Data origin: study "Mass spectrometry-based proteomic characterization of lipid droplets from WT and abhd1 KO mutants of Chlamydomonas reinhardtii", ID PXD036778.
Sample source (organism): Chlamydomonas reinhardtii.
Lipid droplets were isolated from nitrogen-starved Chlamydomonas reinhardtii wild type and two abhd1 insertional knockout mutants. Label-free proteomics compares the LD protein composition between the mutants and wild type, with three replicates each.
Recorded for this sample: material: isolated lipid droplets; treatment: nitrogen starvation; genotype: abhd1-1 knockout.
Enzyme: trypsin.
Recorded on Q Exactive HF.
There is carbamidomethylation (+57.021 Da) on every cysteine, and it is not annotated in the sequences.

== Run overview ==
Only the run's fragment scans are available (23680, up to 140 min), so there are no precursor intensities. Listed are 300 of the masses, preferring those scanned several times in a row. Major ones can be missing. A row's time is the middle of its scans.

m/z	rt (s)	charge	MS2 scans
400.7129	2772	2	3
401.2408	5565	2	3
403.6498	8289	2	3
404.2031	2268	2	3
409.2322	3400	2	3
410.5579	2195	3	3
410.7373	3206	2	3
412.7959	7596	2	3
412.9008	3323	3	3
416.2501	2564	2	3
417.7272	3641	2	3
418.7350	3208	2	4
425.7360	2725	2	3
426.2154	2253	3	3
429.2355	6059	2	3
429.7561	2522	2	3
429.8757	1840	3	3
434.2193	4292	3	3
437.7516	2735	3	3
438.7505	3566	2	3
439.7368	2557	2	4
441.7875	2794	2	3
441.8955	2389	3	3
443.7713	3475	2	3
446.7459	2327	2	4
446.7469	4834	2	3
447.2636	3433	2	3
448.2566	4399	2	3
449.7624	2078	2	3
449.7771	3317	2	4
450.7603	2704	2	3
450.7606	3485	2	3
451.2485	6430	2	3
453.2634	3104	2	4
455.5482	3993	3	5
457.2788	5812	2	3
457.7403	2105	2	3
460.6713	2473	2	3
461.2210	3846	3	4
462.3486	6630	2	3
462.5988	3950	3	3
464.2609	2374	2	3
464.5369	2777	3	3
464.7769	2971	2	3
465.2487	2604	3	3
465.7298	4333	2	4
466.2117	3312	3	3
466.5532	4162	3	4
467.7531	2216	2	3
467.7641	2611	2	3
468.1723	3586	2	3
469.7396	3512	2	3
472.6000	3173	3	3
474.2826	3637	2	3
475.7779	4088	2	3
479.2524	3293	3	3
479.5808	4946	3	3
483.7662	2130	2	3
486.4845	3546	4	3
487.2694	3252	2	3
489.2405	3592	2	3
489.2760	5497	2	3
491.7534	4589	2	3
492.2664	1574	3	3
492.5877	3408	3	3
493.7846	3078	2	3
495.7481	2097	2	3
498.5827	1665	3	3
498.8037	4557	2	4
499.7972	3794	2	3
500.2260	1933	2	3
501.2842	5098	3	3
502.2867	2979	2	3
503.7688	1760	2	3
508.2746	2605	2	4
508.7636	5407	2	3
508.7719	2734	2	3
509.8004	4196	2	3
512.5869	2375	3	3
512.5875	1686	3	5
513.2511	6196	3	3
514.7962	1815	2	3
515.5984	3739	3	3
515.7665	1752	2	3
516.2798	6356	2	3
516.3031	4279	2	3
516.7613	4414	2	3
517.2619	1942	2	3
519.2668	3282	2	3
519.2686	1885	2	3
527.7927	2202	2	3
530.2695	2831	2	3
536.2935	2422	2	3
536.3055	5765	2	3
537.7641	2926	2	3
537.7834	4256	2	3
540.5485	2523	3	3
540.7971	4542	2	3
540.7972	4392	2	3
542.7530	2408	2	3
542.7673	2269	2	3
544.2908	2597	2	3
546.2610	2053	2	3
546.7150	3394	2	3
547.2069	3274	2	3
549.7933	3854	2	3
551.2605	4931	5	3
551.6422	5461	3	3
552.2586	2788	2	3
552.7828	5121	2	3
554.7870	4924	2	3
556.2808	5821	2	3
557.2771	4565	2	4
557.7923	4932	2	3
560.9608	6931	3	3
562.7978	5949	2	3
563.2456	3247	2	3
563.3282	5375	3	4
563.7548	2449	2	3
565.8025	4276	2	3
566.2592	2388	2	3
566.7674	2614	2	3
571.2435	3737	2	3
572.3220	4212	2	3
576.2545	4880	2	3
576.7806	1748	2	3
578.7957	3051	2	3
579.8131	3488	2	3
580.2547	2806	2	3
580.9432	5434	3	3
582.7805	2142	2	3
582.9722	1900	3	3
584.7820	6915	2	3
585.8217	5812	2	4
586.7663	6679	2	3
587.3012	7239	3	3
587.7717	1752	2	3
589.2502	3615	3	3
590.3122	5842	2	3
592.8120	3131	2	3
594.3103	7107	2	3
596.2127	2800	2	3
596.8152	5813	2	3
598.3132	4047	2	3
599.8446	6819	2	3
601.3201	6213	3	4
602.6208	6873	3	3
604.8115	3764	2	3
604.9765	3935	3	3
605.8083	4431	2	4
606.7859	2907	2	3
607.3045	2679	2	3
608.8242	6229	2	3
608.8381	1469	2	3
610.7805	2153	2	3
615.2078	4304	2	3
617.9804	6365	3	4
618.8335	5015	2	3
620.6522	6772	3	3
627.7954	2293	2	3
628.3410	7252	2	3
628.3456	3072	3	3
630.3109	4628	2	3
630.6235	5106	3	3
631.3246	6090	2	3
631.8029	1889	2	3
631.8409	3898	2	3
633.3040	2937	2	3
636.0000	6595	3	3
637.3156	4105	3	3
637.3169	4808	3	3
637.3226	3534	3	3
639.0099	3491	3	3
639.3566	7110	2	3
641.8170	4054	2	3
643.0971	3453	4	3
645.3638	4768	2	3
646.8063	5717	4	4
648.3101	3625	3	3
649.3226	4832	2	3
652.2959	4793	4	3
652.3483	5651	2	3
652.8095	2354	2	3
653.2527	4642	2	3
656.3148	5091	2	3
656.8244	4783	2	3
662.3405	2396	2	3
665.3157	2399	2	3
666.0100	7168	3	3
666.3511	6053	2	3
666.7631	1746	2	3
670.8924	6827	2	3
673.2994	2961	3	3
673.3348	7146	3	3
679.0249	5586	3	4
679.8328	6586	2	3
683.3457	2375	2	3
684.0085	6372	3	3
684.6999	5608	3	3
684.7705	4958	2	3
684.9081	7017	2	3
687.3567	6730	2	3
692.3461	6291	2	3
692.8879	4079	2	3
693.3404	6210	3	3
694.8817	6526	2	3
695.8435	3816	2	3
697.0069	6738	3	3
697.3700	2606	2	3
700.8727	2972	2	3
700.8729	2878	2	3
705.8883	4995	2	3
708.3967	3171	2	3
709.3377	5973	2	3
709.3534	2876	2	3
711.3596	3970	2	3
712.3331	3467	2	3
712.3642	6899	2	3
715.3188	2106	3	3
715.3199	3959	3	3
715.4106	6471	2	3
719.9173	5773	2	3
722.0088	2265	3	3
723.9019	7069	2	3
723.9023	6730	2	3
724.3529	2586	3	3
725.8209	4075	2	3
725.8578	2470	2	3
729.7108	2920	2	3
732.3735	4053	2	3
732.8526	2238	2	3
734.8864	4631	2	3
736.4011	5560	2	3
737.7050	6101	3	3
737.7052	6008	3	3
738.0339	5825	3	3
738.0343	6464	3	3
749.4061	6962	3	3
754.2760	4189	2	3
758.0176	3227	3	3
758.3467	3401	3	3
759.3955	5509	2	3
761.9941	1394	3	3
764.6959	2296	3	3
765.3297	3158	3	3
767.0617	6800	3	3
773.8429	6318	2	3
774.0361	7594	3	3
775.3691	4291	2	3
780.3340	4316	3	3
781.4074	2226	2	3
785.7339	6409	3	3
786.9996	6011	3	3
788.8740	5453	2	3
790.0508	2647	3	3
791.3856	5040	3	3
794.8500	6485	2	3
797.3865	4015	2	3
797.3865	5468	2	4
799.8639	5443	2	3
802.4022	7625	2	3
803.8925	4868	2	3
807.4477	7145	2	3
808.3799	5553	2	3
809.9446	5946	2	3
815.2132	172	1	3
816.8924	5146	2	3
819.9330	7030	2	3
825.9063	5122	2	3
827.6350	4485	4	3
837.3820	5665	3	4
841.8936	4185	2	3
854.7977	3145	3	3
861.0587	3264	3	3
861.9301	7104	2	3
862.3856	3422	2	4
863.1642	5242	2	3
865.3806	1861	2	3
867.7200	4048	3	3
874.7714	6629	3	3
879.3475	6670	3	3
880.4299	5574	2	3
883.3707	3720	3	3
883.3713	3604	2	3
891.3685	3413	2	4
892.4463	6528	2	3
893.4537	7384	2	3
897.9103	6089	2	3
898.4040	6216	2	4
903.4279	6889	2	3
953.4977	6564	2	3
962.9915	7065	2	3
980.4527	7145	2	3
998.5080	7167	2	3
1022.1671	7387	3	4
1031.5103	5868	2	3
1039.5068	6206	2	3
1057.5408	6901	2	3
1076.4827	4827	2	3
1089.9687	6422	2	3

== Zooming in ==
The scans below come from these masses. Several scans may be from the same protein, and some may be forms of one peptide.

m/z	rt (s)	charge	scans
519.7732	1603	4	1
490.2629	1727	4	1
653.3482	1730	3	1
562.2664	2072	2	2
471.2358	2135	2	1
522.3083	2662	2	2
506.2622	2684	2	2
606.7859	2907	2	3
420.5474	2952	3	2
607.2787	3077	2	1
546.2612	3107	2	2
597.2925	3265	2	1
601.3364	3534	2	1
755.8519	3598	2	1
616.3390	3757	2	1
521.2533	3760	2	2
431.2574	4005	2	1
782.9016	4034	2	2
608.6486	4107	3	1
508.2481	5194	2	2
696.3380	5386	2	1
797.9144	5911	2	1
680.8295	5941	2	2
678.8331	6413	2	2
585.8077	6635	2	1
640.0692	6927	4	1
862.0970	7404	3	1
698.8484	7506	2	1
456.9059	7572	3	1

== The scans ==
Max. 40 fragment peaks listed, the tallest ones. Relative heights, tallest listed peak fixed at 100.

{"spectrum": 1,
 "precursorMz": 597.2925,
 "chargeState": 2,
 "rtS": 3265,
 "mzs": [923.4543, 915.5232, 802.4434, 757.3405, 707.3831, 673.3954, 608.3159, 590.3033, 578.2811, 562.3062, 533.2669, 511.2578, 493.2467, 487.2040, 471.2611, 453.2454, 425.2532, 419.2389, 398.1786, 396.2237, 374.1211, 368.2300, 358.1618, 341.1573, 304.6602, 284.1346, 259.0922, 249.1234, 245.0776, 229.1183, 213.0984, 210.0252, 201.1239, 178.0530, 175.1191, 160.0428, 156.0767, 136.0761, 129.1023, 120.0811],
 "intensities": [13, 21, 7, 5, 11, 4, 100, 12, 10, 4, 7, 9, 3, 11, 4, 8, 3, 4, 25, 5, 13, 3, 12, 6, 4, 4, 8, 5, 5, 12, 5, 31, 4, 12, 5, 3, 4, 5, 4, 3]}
Sequence: LDEEVPLGGAGH
Estimated probability: 99%
Peak annotations:
156.0767  y1
213.0984  y2
284.1346  y3
341.1573  y4
398.1786  y5
511.2578  y6
608.3159  y7
304.6602  y7++
707.3831  y8
229.1183  b2
358.1618  b3
487.2040  b4
201.1239  a2
245.0776  int(DE)
259.0922  int(EE)
374.1211  int(DEE)
396.2237  int(PLGGA)
453.2454  int(PLGGAG)

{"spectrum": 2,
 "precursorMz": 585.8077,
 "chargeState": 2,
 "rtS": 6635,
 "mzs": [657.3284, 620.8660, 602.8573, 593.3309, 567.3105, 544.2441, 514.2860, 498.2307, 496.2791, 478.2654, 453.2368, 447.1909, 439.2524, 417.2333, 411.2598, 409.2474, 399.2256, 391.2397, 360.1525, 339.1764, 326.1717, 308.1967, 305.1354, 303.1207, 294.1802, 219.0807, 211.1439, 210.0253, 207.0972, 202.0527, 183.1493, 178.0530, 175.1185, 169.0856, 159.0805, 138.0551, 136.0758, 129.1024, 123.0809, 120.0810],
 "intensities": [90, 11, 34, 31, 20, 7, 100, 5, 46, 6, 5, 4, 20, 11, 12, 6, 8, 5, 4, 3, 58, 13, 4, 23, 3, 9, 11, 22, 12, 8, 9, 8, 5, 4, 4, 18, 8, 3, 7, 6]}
Sequence: AM(ox)PLDIPPLTS
Estimated probability: 99%
Peak annotations:
207.0972  y2
417.2333  y4
514.2860  y5
219.0807  b2
544.2441  b5
657.3284  b6
399.2256  y4-H2O
496.2791  y5-H2O
593.3309  b6-CH4SO
183.1493  int(PL-CO)
211.1439  int(PL)
308.1967  int(IPP)
326.1717  int(PLD)
409.2474  int(PPLT)
439.2524  int(PLDI)

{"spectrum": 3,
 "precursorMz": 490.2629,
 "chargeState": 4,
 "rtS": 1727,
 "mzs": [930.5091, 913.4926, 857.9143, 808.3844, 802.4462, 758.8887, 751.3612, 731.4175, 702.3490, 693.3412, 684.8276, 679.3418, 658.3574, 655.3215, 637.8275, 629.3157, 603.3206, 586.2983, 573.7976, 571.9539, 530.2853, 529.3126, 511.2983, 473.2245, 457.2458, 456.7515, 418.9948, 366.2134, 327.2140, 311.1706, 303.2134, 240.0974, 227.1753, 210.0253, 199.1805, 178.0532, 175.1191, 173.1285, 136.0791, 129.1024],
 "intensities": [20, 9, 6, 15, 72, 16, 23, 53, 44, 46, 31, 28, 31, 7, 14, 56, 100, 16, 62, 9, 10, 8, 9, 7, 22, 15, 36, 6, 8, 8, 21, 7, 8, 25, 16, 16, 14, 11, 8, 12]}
Sequence: ILQSIEQSEQAKGNEKR
Estimated probability: 99%
Peak annotations:
175.1191  y1
303.2134  y2
603.3206  y5
731.4175  y6
366.2134  y6++
802.4462  y7
930.5091  y8
530.2853  y9++
573.7976  y10++
637.8275  y11++
702.3490  y12++
758.8887  y13++
227.1753  b2
586.2983  y5-NH3
913.4926  y8-NH3
456.7515  y8-H2O++
457.2458  y8-NH3++
629.3157  y11-NH3++
693.3412  y12-H2O++
857.9143  y15-NH3++
199.1805  a2
Looks chimeric with: RAVTTEEGEQFAK, charge 3, m/z 489.25; its peaks: b3 327.2140, b5 529.3126, y6 679.3418, y7 808.3844

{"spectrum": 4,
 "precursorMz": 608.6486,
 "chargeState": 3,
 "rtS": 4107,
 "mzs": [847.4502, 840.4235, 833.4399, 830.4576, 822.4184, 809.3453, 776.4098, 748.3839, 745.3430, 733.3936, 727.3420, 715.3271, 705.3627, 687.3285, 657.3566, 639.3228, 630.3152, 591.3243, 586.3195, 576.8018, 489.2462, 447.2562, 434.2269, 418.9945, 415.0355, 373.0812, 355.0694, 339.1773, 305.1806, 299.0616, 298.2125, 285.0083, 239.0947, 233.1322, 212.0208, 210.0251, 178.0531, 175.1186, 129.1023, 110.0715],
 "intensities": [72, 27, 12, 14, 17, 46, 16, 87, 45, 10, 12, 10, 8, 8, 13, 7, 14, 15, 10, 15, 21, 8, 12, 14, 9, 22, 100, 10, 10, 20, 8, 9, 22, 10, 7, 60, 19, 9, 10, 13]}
Sequence: M(ox)LDHLTIHVSNLEASK
Estimated probability: 90%
Peak annotations:
305.1806  y3
434.2269  y4
748.3839  y7
847.4502  y8
727.3420  b6
840.4235  b7
489.2462  b8++
639.3228  b11++
129.1023  y1-H2O
822.4184  b7-H2O
630.3152  b11-H2O++
233.1322  a2
110.0715  H immonium

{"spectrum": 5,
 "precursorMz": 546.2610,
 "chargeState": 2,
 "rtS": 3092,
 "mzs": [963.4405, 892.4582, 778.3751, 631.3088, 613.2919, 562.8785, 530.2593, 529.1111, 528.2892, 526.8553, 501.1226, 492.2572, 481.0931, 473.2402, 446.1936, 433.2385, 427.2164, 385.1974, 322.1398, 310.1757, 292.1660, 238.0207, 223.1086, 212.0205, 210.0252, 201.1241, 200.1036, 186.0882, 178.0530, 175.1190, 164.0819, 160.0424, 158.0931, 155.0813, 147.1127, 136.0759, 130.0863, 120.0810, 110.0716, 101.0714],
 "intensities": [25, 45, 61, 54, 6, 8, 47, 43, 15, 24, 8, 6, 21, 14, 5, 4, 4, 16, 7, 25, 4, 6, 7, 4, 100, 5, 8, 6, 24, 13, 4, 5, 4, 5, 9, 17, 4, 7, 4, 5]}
Sequence: GAANFTGYYK
Estimated probability: 99%
Peak annotations:
147.1127  y1
310.1757  y2
473.2402  y3
530.2593  y4
631.3088  y5
778.3751  y6
200.1036  b3
130.0863  y1-NH3
292.1660  y2-H2O
613.2919  y5-H2O
101.0714  a2
158.0931  int(AN-CO)
186.0882  int(AN)
322.1398  int(TGY)
120.0810  F immonium
136.0759  Y immonium

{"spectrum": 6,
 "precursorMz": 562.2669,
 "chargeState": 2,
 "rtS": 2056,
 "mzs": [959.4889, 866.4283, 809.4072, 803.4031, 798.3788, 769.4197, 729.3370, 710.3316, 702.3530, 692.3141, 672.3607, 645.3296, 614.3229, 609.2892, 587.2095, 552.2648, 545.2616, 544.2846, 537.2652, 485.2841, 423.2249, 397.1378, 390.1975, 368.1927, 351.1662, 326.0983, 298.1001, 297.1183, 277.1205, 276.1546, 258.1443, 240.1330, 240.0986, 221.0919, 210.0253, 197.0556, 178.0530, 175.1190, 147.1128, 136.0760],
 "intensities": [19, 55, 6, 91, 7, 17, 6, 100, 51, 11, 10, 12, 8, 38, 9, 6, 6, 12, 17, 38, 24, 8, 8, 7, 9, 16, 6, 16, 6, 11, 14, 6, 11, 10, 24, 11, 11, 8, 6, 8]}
Sequence: EQGVTGEFEK
Estimated probability: 99%
Peak annotations:
147.1128  y1
276.1546  y2
423.2249  y3
552.2648  y4
609.2892  y5
710.3316  y6
809.4072  y7
866.4283  y8
258.1443  y2-H2O
692.3141  y6-H2O
240.0986  b2-H2O
297.1183  b3-H2O
298.1001  b3-NH3
277.1205  int(EF)

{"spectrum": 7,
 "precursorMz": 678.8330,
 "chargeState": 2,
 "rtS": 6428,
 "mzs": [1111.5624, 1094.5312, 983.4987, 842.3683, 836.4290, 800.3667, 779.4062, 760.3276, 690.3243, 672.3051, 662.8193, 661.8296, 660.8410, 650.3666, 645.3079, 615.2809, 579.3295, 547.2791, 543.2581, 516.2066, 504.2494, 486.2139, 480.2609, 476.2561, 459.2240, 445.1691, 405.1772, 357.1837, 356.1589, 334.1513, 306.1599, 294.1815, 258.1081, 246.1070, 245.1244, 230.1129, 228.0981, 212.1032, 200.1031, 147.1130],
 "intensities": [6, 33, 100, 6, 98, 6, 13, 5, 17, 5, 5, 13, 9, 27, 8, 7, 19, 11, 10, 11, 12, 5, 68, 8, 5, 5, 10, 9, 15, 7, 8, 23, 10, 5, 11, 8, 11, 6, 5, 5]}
Sequence: SGTQFGEAVWFK
Estimated probability: 99%
Peak annotations:
147.1130  y1
294.1815  y2
480.2609  y3
579.3295  y4
650.3666  y5
779.4062  y6
836.4290  y7
983.4987  y8
1111.5624  y9
246.1070  b3
1094.5312  y9-NH3
547.2791  y9-H2O++
228.0981  b3-H2O
356.1589  b4-H2O
760.3276  b8-H2O
212.1032  int(TQ-H2O)
230.1129  int(TQ)
258.1081  int(GEA)
405.1772  int(FGEA)

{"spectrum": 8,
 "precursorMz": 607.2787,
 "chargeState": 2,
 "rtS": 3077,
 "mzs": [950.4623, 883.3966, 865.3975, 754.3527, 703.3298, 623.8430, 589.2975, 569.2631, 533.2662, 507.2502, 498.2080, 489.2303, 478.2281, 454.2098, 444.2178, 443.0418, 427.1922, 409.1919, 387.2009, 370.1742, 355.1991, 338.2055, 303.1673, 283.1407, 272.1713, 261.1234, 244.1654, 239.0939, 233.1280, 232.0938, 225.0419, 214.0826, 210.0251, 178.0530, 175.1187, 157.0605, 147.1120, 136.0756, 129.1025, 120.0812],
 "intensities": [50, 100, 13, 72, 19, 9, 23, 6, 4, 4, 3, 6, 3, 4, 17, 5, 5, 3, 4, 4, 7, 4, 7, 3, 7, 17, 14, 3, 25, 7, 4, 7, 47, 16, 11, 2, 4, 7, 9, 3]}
Sequence: SSGVEFYGPN(deam)R
Estimated probability: 95%
Peak annotations:
175.1187  y1
387.2009  y3
444.2178  y4
754.3527  y6
883.3966  y7
232.0938  b3
370.1742  y3-NH3
427.1922  y4-NH3
865.3975  y7-H2O
157.0605  b2-H2O
214.0826  b3-H2O
120.0812  F immonium
136.0756  Y immonium

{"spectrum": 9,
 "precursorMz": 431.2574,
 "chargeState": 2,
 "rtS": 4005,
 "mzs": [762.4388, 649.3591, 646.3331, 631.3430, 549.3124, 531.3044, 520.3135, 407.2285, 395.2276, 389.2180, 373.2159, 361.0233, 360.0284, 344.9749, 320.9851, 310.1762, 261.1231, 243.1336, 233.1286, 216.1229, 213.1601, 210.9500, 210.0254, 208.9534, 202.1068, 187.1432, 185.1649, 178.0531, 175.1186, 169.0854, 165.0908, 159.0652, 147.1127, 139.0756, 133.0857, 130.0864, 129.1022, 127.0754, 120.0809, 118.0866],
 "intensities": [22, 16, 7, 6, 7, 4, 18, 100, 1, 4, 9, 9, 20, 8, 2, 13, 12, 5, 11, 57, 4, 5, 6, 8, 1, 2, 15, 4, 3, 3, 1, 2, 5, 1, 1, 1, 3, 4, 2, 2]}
Sequence: VLEPLYK
Estimated probability: 90%
Runners-up: VLELPYK (5%)
The peaks leave doubt about the order of one residue pair.
Peak annotations, assuming the first:
147.1127  y1
310.1762  y2
520.3135  y4
649.3591  y5
762.4388  y6
213.1601  b2
129.1022  y1-H2O
130.0864  y1-NH3
631.3430  y5-H2O
185.1649  a2

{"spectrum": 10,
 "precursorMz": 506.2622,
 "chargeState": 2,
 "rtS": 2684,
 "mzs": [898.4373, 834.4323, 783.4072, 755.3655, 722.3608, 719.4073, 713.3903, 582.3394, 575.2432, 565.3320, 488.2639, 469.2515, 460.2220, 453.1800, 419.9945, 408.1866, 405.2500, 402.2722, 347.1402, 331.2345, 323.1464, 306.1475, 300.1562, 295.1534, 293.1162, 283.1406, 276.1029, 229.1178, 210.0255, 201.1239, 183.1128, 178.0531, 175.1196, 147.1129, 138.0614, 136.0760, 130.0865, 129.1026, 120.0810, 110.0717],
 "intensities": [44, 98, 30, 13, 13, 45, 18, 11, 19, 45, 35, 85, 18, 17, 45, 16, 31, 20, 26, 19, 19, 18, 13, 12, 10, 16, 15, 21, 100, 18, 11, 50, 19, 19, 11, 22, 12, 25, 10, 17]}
Sequence: LDAM(ox)YAAIK
Estimated probability: 99%
Peak annotations:
147.1129  y1
331.2345  y3
402.2722  y4
565.3320  y5
783.4072  y7
898.4373  y8
229.1178  b2
300.1562  b3
129.1026  y1-H2O
130.0865  y1-NH3
719.4073  y7-CH4SO
834.4323  y8-CH4SO
201.1239  a2
306.1475  int(YAA)
453.1800  int(AM(ox)YA)
136.0760  Y immonium
Looks chimeric with: M(ox)QAILEAHTPPSGSLGAGHK, charge 4, m/z 505.26; its peaks: b2 276.1029, b3 347.1402, b4 460.2220, y5 469.2515, y6 582.3394

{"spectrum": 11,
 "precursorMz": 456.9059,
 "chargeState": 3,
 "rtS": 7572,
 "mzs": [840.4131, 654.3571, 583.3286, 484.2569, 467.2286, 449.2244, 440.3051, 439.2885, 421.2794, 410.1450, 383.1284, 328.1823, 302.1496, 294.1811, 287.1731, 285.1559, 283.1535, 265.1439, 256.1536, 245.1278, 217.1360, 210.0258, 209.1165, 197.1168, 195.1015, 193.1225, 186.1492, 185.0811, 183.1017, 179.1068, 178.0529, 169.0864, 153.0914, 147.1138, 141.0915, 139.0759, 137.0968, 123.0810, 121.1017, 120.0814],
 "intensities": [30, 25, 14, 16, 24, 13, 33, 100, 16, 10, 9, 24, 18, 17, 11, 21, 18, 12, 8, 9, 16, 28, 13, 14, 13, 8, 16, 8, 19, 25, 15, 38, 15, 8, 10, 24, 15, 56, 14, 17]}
Sequence: NGIPFGEAVW(kyn)FK
Estimated probability: 90%
Peak annotations:
147.1138  y1
294.1811  y2
484.2569  y3
583.3286  y4
654.3571  y5
840.4131  y7
285.1559  b3
467.2286  y3-NH3
302.1496  int(PFG)
120.0814  F immonium

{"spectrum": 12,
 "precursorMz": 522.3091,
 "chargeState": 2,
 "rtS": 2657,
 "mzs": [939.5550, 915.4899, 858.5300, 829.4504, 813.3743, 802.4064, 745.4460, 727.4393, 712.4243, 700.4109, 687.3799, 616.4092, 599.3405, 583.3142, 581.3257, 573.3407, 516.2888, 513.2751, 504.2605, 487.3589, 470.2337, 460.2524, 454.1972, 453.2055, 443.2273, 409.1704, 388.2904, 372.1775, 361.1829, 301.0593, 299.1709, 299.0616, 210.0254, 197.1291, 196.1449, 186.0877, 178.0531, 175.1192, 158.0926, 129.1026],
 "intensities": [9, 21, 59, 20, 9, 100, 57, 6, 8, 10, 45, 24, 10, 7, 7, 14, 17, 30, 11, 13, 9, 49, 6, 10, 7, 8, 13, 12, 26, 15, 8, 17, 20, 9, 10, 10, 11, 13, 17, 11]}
Sequence: NALEEVKLK
Estimated probability: 99%
Peak annotations:
388.2904  y3
487.3589  y4
616.4092  y5
745.4460  y6
858.5300  y7
186.0877  b2
299.1709  b3
129.1026  y1-H2O
727.4393  y6-H2O
158.0926  a2
372.1775  int(LEE)
Looks chimeric with: QLDNIVGER, charge 2, m/z 522.28; its peaks: y1 175.1192, y3 361.1829, y4 460.2524, y6 687.3799, y7 802.4064, y8 915.4899

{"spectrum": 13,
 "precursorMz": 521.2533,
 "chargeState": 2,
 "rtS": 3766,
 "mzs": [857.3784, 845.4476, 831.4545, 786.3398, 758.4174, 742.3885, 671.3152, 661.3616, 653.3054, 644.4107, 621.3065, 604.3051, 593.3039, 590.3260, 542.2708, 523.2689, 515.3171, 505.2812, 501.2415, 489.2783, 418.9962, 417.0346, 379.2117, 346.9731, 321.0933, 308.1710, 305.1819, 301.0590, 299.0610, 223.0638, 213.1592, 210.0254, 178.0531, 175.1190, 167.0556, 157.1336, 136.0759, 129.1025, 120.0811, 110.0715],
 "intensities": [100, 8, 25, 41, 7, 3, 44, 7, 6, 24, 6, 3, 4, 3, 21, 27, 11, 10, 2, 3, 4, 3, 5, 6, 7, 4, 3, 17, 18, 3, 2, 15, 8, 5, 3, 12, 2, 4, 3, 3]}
Sequence: ALADEYGFR
Estimated probability: 99%
Peak annotations:
175.1190  y1
379.2117  y3
542.2708  y4
671.3152  y5
786.3398  y6
857.3784  y7
653.3054  y5-H2O
157.1336  a2
120.0811  F immonium
136.0759  Y immonium

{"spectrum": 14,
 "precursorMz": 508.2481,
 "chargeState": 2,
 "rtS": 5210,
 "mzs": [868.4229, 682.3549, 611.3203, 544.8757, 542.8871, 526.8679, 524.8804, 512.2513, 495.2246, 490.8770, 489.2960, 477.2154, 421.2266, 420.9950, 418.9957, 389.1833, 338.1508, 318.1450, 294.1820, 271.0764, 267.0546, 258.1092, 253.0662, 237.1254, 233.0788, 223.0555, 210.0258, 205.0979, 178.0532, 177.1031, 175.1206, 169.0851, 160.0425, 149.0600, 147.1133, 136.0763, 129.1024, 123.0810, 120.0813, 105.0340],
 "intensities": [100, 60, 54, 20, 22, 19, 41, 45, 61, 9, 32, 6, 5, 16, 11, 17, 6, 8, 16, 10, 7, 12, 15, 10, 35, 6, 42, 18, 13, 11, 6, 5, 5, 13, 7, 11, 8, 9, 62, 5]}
Sequence: FGEAVW(diox)FK
Estimated probability: 90%
Peak annotations:
147.1133  y1
294.1820  y2
512.2513  y3
611.3203  y4
682.3549  y5
868.4229  y7
205.0979  b2
129.1024  y1-H2O
495.2246  y3-NH3
177.1031  a2
258.1092  int(GEA)
318.1450  int(VW(diox))
389.1833  int(AVW(diox))
120.0813  F immonium

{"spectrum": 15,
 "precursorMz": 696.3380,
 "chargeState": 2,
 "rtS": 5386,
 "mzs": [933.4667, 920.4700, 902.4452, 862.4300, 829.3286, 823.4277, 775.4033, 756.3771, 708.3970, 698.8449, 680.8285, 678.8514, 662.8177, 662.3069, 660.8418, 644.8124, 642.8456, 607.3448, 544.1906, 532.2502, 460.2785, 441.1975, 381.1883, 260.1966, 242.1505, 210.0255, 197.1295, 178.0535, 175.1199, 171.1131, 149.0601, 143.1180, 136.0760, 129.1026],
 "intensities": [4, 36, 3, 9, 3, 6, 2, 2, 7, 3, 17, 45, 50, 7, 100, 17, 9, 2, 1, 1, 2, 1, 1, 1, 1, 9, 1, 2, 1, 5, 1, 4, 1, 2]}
Sequence: GLADDPDTFAELK
Estimated probability: 99%
Peak annotations:
260.1966  y2
460.2785  y4
607.3448  y5
708.3970  y6
823.4277  y7
920.4700  y8
171.1131  b2
242.1505  b3
129.1026  y1-H2O
143.1180  a2

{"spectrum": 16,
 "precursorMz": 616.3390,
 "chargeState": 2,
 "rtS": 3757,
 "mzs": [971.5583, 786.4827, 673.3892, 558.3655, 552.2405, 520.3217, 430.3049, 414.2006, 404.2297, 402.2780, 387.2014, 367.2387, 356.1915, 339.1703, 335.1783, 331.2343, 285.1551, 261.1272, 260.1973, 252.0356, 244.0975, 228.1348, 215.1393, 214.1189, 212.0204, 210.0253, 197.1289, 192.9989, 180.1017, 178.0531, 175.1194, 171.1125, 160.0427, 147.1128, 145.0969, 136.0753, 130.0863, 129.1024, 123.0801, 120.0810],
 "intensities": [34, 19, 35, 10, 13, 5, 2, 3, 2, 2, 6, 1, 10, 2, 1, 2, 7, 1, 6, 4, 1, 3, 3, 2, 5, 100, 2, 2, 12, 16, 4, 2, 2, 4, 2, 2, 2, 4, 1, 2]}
Sequence: IM(ox)GQIN(deam)GAGLIK
Estimated probability: 99%
Peak annotations:
147.1128  y1
260.1973  y2
430.3049  y4
558.3655  y6
673.3892  y7
786.4827  y8
971.5583  y10
261.1272  b2
129.1024  y1-H2O
130.0863  y1-NH3
197.1289  b2-CH4SO
414.2006  int(GQIN(deam))

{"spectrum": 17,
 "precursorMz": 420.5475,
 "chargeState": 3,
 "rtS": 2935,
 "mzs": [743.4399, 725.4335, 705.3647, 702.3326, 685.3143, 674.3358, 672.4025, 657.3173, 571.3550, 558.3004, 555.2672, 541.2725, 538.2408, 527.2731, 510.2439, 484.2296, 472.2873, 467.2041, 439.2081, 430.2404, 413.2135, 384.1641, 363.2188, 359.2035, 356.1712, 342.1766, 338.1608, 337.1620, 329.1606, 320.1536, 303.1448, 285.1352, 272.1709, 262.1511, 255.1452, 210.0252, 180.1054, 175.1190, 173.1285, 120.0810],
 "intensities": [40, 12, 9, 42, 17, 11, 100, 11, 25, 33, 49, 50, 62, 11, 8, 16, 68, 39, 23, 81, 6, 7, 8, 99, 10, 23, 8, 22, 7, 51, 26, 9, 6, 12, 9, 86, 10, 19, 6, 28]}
Sequence: QAHFAFQAPSR
Estimated probability: 99%
Peak annotations:
175.1190  y1
262.1511  y2
359.2035  y3
180.1054  y3++
430.2404  y4
558.3004  y5
705.3647  y6
337.1620  b3
484.2296  b4
555.2672  b5
702.3326  b6
342.1766  y3-NH3
413.2135  y4-NH3
541.2725  y5-NH3
467.2041  b4-NH3
538.2408  b5-NH3
685.3143  b6-NH3
527.2731  a5
674.3358  a6
285.1352  int(HF)
356.1712  int(AHF)
120.0810  F immonium

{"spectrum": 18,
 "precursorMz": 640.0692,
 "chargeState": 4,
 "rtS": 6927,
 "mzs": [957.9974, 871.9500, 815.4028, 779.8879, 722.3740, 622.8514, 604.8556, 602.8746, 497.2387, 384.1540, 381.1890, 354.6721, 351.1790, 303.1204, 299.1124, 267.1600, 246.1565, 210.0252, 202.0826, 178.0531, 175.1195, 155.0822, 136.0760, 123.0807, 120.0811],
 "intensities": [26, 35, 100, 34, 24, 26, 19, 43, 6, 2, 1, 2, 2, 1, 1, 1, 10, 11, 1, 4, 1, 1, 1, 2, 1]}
Sequence: QASNLETAIADAEQRGDNALKDAR
Estimated probability: 90%
Peak annotations:
175.1195  y1
246.1565  y2
722.3740  y13++
779.8879  y14++
871.9500  y16++
957.9974  y18++
815.4028  b8
384.1540  b4-NH3
497.2387  b5-NH3
202.0826  int(SN)

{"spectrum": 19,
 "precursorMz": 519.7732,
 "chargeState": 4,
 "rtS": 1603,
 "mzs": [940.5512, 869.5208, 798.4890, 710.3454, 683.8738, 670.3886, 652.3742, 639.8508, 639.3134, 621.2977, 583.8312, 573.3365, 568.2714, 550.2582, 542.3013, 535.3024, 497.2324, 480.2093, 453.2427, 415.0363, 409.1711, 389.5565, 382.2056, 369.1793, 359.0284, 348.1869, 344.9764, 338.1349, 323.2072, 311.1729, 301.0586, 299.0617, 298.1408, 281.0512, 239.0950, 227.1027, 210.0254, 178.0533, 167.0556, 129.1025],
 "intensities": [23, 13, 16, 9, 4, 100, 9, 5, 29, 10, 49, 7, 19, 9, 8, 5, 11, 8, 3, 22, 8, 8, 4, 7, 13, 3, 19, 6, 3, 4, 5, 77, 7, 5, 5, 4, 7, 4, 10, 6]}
Sequence: QEPAAAAAAEPEAAKPPKGSGK
Estimated probability: 99%
Peak annotations:
348.1869  y4
573.3365  y6
670.3886  y7
798.4890  y8
869.5208  y9
940.5512  y10
535.3024  y11++
583.8312  y12++
389.5565  y12+++
683.8738  y14++
497.2324  b5
568.2714  b6
639.3134  b7
710.3454  b8
129.1025  y1-H2O
652.3742  y7-H2O
338.1349  b3-NH3
409.1711  b4-NH3
480.2093  b5-NH3
550.2582  b6-H2O
621.2977  b7-H2O
227.1027  int(EP)
298.1408  int(EPA)
311.1729  int(PAAA)
323.2072  int(KPP)
369.1793  int(EPAA)
382.2056  int(PAAAA)
453.2427  int(PAAAAA)

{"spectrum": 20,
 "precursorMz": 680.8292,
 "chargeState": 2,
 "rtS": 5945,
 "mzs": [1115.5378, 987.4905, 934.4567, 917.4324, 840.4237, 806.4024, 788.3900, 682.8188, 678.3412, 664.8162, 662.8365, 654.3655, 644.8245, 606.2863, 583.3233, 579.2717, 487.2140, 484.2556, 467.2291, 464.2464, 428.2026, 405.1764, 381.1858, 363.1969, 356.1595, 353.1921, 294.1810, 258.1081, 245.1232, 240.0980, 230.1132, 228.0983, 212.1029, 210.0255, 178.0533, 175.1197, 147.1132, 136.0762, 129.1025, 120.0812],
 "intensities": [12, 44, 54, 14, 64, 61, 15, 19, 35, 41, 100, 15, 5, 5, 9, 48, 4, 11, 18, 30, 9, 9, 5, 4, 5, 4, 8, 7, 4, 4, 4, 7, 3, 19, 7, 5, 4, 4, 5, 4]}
Compared with scan 7, this peptide measures about 3.99 Da heavier. Shared peaks include that scan's y1 and y2. Shifted by that mass: that scan's y3 to 484.2556, y4 to 583.3233, y5 to 654.3655, y7 to 840.4237, y8 to 987.4905.
Sequence: SGTQFGEAVW(kyn)FK
Estimated probability: 90%
Peak annotations:
147.1132  y1
294.1810  y2
484.2556  y3
583.3233  y4
654.3655  y5
840.4237  y7
987.4905  y8
129.1025  y1-H2O
467.2291  y3-NH3
228.0983  b3-H2O
356.1595  b4-H2O
240.0980  int(GEA-H2O)
258.1081  int(GEA)
405.1764  int(FGEA)
120.0812  F immonium

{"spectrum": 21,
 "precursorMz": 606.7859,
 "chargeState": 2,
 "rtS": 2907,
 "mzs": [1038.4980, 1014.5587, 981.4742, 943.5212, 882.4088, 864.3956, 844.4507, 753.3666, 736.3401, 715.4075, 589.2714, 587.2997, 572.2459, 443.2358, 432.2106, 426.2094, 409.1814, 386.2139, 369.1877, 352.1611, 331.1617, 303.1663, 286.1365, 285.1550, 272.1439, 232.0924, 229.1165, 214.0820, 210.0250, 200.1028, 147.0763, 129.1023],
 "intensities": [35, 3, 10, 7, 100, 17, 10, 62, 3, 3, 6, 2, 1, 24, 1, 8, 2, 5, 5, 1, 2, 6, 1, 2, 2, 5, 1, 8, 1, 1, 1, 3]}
Compared with scan 8, the neutral mass is about 0.99 Da lighter. The peaks in common include that scan's b3. Moved by the same mass: scan 8's y3 to 386.2139, y4 to 443.2358, y6 to 753.3666, y7 to 882.4088.
Sequence: SSGVEFYGPNR
Estimated probability: 99%
Peak annotations:
386.2139  y3
443.2358  y4
753.3666  y6
882.4088  y7
981.4742  y8
1038.4980  y9
232.0924  b3
331.1617  b4
369.1877  y3-NH3
426.2094  y4-NH3
736.3401  y6-NH3
864.3956  y7-H2O
214.0820  b3-H2O
147.0763  a2
303.1663  a4
229.1165  int(VE)
286.1365  int(GVE)

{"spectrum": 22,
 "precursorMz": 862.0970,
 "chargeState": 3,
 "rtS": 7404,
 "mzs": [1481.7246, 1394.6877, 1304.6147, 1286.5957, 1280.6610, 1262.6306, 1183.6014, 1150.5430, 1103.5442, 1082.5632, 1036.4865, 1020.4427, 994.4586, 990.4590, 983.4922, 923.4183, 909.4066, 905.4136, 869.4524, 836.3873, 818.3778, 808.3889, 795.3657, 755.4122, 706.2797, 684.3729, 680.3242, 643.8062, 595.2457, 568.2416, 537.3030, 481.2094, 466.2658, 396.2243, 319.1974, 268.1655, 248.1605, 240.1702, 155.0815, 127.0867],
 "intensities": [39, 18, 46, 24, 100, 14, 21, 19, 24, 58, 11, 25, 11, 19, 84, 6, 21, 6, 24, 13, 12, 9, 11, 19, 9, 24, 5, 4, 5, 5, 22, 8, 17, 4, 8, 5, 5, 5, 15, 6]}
Sequence: GPIQNLDDHLSNPTVNNAFAFATK
Estimated probability: 99%
Peak annotations:
248.1605  y2
319.1974  y3
466.2658  y4
537.3030  y5
684.3729  y6
755.4122  y7
869.4524  y8
983.4922  y9
1082.5632  y10
1183.6014  y11
1280.6610  y12
1481.7246  y14
155.0815  b2
268.1655  b3
396.2243  b4
990.4590  b9
1103.5442  b10
1304.6147  b12
1150.5430  y21-NH3++
643.8062  b12-H2O++
127.0867  a2
240.1702  a3

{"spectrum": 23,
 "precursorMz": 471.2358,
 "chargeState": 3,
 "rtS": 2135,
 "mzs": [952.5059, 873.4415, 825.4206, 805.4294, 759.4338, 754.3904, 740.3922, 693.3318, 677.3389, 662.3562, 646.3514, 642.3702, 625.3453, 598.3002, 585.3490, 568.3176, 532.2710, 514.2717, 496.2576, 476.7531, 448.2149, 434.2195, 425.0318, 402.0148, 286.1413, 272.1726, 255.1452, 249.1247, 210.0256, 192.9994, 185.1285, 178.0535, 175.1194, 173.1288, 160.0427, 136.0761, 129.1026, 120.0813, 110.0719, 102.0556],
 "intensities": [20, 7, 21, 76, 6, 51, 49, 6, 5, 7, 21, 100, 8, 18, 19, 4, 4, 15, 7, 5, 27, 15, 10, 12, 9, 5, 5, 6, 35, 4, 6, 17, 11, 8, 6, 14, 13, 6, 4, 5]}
Compared with scan 21, the neutral mass is about 199.13 Da heavier. Shifted by that mass: that scan's y3 to 585.3490 (y5 here), y4 to 642.3702 (y6 here), y6 to 952.5059 (y8 here).
Sequence: SSGVEFYGPNRAK
Estimated probability: 90%
Peak annotations:
585.3490  y5
642.3702  y6
805.4294  y7
952.5059  y8
476.7531  y8++
129.1026  y1-H2O
568.3176  y5-NH3
625.3453  y6-NH3
532.2710  y9-H2O++
286.1413  int(GVE)
102.0556  E immonium
120.0813  F immonium
136.0761  Y immonium

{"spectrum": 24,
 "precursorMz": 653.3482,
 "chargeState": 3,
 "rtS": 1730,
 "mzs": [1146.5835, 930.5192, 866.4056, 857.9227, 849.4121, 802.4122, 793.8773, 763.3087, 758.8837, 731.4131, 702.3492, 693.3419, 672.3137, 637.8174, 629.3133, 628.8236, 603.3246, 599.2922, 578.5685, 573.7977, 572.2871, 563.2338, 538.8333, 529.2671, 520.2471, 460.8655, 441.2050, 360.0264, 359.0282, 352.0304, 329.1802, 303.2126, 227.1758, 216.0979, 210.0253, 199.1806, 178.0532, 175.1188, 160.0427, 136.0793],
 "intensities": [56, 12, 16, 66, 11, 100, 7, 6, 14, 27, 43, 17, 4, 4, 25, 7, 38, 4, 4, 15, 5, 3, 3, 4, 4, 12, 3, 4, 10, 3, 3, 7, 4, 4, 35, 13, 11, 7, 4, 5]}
The same neutral mass as scan 3, at another charge and at about the same time. Shared peaks include that scan's y2, y5, y6, y8, y10++, y11++, y12++ and y13++.
Sequence: ILQSIEQSEQAKGNEKR
Estimated probability: 99%
Peak annotations:
175.1188  y1
303.2126  y2
603.3246  y5
731.4131  y6
930.5192  y8
1146.5835  y10
573.7977  y10++
637.8174  y11++
702.3492  y12++
758.8837  y13++
802.4122  y14++
227.1758  b2
529.2671  y4-NH3
628.8236  y11-H2O++
629.3133  y11-NH3++
693.3419  y12-H2O++
793.8773  y14-NH3++
857.9227  y15-NH3++
199.1806  a2
216.0979  int(QS)
329.1802  int(LQS)

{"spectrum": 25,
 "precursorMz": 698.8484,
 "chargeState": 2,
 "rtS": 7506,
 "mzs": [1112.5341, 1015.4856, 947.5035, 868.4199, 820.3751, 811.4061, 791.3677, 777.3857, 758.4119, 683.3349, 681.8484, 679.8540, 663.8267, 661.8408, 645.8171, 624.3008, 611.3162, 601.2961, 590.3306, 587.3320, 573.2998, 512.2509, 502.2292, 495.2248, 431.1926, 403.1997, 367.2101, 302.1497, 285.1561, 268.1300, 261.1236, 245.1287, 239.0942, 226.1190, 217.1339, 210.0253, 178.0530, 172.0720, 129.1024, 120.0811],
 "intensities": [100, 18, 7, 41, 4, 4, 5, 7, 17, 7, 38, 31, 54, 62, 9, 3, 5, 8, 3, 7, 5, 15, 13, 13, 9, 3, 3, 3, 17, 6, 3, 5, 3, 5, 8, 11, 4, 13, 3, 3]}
Compared with scan 14, this peptide measures about 381.20 Da heavier. Shared peaks include scan 14's y3, y4 and y7.
Sequence: NGIPFGEAVW(diox)FK
Estimated probability: 90%
Peak annotations:
512.2509  y3
611.3162  y4
811.4061  y6
868.4199  y7
1015.4856  y8
1112.5341  y9
172.0720  b2
285.1561  b3
129.1024  y1-H2O
495.2248  y3-NH3
268.1300  b3-NH3
217.1339  int(PF-CO)
245.1287  int(PF)
302.1497  int(PFG)
431.1926  int(PFGE)
502.2292  int(PFGEA)
601.2961  int(PFGEAV)
120.0811  F immonium

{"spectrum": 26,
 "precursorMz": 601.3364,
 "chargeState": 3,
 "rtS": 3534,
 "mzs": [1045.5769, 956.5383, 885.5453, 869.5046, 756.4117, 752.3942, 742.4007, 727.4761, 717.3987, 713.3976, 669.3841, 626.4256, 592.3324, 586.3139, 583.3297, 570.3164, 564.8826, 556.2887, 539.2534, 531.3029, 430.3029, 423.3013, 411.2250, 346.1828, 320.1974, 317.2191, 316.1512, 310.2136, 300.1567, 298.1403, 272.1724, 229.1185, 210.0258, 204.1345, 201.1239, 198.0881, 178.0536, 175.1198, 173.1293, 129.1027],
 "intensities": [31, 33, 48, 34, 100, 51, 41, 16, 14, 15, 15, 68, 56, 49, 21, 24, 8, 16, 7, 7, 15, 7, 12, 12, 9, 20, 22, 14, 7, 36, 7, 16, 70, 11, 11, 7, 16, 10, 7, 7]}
Sequence: none found
A peptide near this m/z would explain some peaks: QSVGTTPVILGK, charge 2, m/z 600.35; its peaks: y2 204.1345, y3 317.2191, y4 430.3029, y6 626.4256, y7 727.4761, y9 885.5453

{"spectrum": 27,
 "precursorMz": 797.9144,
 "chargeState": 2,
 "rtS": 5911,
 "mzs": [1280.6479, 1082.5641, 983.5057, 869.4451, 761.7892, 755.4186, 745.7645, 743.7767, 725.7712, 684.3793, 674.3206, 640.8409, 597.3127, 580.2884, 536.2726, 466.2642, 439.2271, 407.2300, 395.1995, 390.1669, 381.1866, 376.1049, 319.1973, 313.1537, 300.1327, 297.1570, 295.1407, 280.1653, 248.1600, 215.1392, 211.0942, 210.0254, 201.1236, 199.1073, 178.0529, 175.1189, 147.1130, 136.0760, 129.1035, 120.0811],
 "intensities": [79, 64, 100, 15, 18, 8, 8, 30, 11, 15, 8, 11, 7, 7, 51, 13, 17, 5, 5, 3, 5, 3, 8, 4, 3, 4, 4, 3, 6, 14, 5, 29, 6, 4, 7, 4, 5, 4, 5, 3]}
Compared with scan 22, the neutral mass is about 989.45 Da lighter. Shared peaks include that scan's y3, y4, y6, y7, y8, y9, y10 and y12.
Sequence: LSNPTVNNAFAFATK
Estimated probability: 99%
Peak annotations:
147.1130  y1
248.1600  y2
319.1973  y3
466.2642  y4
684.3793  y6
755.4186  y7
869.4451  y8
983.5057  y9
1082.5641  y10
1280.6479  y12
640.8409  y12++
201.1236  b2
129.1035  y1-H2O
297.1570  b3-H2O
395.1995  b4-NH3
199.1073  int(PT)
295.1407  int(NPT-H2O)
300.1327  int(NNA)
313.1537  int(NPT)
120.0811  F immonium

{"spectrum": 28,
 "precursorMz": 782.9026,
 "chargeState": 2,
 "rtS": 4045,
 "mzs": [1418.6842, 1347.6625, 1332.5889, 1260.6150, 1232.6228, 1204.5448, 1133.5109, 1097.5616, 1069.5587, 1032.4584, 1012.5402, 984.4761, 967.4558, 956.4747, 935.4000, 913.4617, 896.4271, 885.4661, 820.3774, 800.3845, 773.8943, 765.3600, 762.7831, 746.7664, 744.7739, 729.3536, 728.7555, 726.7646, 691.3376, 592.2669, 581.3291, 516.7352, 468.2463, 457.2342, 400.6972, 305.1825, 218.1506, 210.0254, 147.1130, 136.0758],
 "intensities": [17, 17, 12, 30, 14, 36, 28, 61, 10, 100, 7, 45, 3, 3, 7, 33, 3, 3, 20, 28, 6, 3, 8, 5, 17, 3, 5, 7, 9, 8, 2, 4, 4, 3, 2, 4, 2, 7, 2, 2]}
Sequence: (ac)-AEANSRELALYSAK
Estimated probability: 90%
Peak annotations:
147.1130  y1
218.1506  y2
305.1825  y3
468.2463  y4
581.3291  y5
984.4761  b9
1097.5616  b10
1260.6150  b11
1347.6625  b12
1418.6842  b13
967.4558  b9-NH3
956.4747  a9
1069.5587  a10
1232.6228  a11
773.8943  p-H2O++
136.0758  Y immonium

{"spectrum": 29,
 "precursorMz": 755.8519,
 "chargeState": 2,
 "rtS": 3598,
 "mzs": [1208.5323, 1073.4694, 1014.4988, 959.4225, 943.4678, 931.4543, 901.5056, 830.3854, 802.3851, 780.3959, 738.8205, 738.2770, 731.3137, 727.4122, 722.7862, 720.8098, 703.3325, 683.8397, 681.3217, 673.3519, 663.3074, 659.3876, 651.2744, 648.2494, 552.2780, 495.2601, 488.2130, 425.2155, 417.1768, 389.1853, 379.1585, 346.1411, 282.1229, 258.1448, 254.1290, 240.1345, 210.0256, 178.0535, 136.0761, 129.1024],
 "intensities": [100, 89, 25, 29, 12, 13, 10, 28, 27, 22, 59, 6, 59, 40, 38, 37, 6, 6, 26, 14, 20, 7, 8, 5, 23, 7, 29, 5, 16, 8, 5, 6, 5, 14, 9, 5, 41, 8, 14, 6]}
Sequence: MWRMEQPGGYQK
Estimated probability: 90%
Peak annotations:
495.2601  y4
552.2780  y5
959.4225  b7
1073.4694  b9
129.1024  y1-H2O
258.1448  y2-NH3
681.3217  y11-H2O++
136.0761  Y immonium

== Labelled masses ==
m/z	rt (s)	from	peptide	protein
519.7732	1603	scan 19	QEPAAAAAAEPEAAKPPKGSGK	VOC domain-containing protein (A0A2K3DJD6)
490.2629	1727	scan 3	ILQSIEQSEQAKGNEKR	erb14
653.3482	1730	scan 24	ILQSIEQSEQAKGNEKR	erb14
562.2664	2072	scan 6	EQGVTGEFEK	Long-chain-fatty-acid--CoA ligase (A0A2K3CZB8)
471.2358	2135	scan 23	SSGVEFYGPNRAK	cabII-1
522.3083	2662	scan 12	NALEEVKLK	Uncharacterized protein (A8ID84)
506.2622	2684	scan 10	LDAM(ox)YAAIK	Long-chain-fatty-acid--CoA ligase (A0A2K3CZB8)
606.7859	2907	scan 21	SSGVEFYGPNR	cabII-1
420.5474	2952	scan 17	QAHFAFQAPSR	VOC domain-containing protein (A0A2K3DJD6)
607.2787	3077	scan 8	SSGVEFYGPN(deam)R	cabII-1
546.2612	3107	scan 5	GAANFTGYYK	Long-chain-fatty-acid--CoA ligase (A0A2K3CZB8)
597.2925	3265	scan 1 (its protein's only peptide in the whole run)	LDEEVPLGGAGH	Bidirectional sugar transporter SWEET (A8HVV8) (rests on one peptide)
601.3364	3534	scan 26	unlabelled	-
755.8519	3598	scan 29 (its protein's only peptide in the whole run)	MWRMEQPGGYQK	Uncharacterized protein (A0A2K3D2D9) (rests on one peptide)
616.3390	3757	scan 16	IM(ox)GQIN(deam)GAGLIK	Long-chain-fatty-acid--CoA ligase (A0A2K3CZB8)
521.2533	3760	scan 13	ALADEYGFR	Ras-related protein Rab-1 (A0A2K3CWV9)
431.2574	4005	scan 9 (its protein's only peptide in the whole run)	VLEPLYK	Elongation factor Tu, chloroplastic (A8JCA8) (rests on one peptide)
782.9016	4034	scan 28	(ac)-AEANSRELALYSAK	erb14
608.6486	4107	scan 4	M(ox)LDHLTIHVSNLEASK	VOC domain-containing protein (A0A2K3DJD6)
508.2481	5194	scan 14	FGEAVW(diox)FK	cabII-1
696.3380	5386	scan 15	GLADDPDTFAELK	cabII-1
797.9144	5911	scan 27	LSNPTVNNAFAFATK	a variant or close relative of cabII-1
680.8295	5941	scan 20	SGTQFGEAVW(kyn)FK	a variant or close relative of cabII-1
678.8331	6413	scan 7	SGTQFGEAVWFK	a variant or close relative of cabII-1
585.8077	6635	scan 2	AM(ox)PLDIPPLTS	Uncharacterized protein (A8JH76)
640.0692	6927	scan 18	QASNLETAIADAEQRGDNALKDAR	-
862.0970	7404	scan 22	GPIQNLDDHLSNPTVNNAFAFATK	a variant or close relative of cabII-1
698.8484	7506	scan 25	NGIPFGEAVW(diox)FK	a variant or close relative of cabII-1
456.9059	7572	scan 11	NGIPFGEAVW(kyn)FK	a variant or close relative of cabII-1

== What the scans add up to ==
- Scans 3, 24 and 28: 2 peptides of 14-3-3-like protein (erb14, Q7X7A7). These scans cover residues 2-15 and 67-83 of its 247 residues.
- Scans 4, 17 and 19: 3 peptides of VOC domain-containing protein (CHLRE_07g325728v5, A0A2K3DJD6). These scans cover residues 1-16, 76-86 and 175-196 of its 198 residues.
- Scans 5, 6, 10 and 16: 4 peptides of Long-chain-fatty-acid--CoA ligase (CHLRE_13g566650v5, A0A2K3CZB8). These scans cover residues 334-345, 477-486, 579-588 and 655-663 of its 672 residues.
- Scans 7, 8, 11, 14, 15, 20, 21, 22, 23, 25 and 27: 8 peptides of Chlorophyll a-b binding protein of LHCII type I, chloroplastic (cabII-1, P14273) or of its close relatives.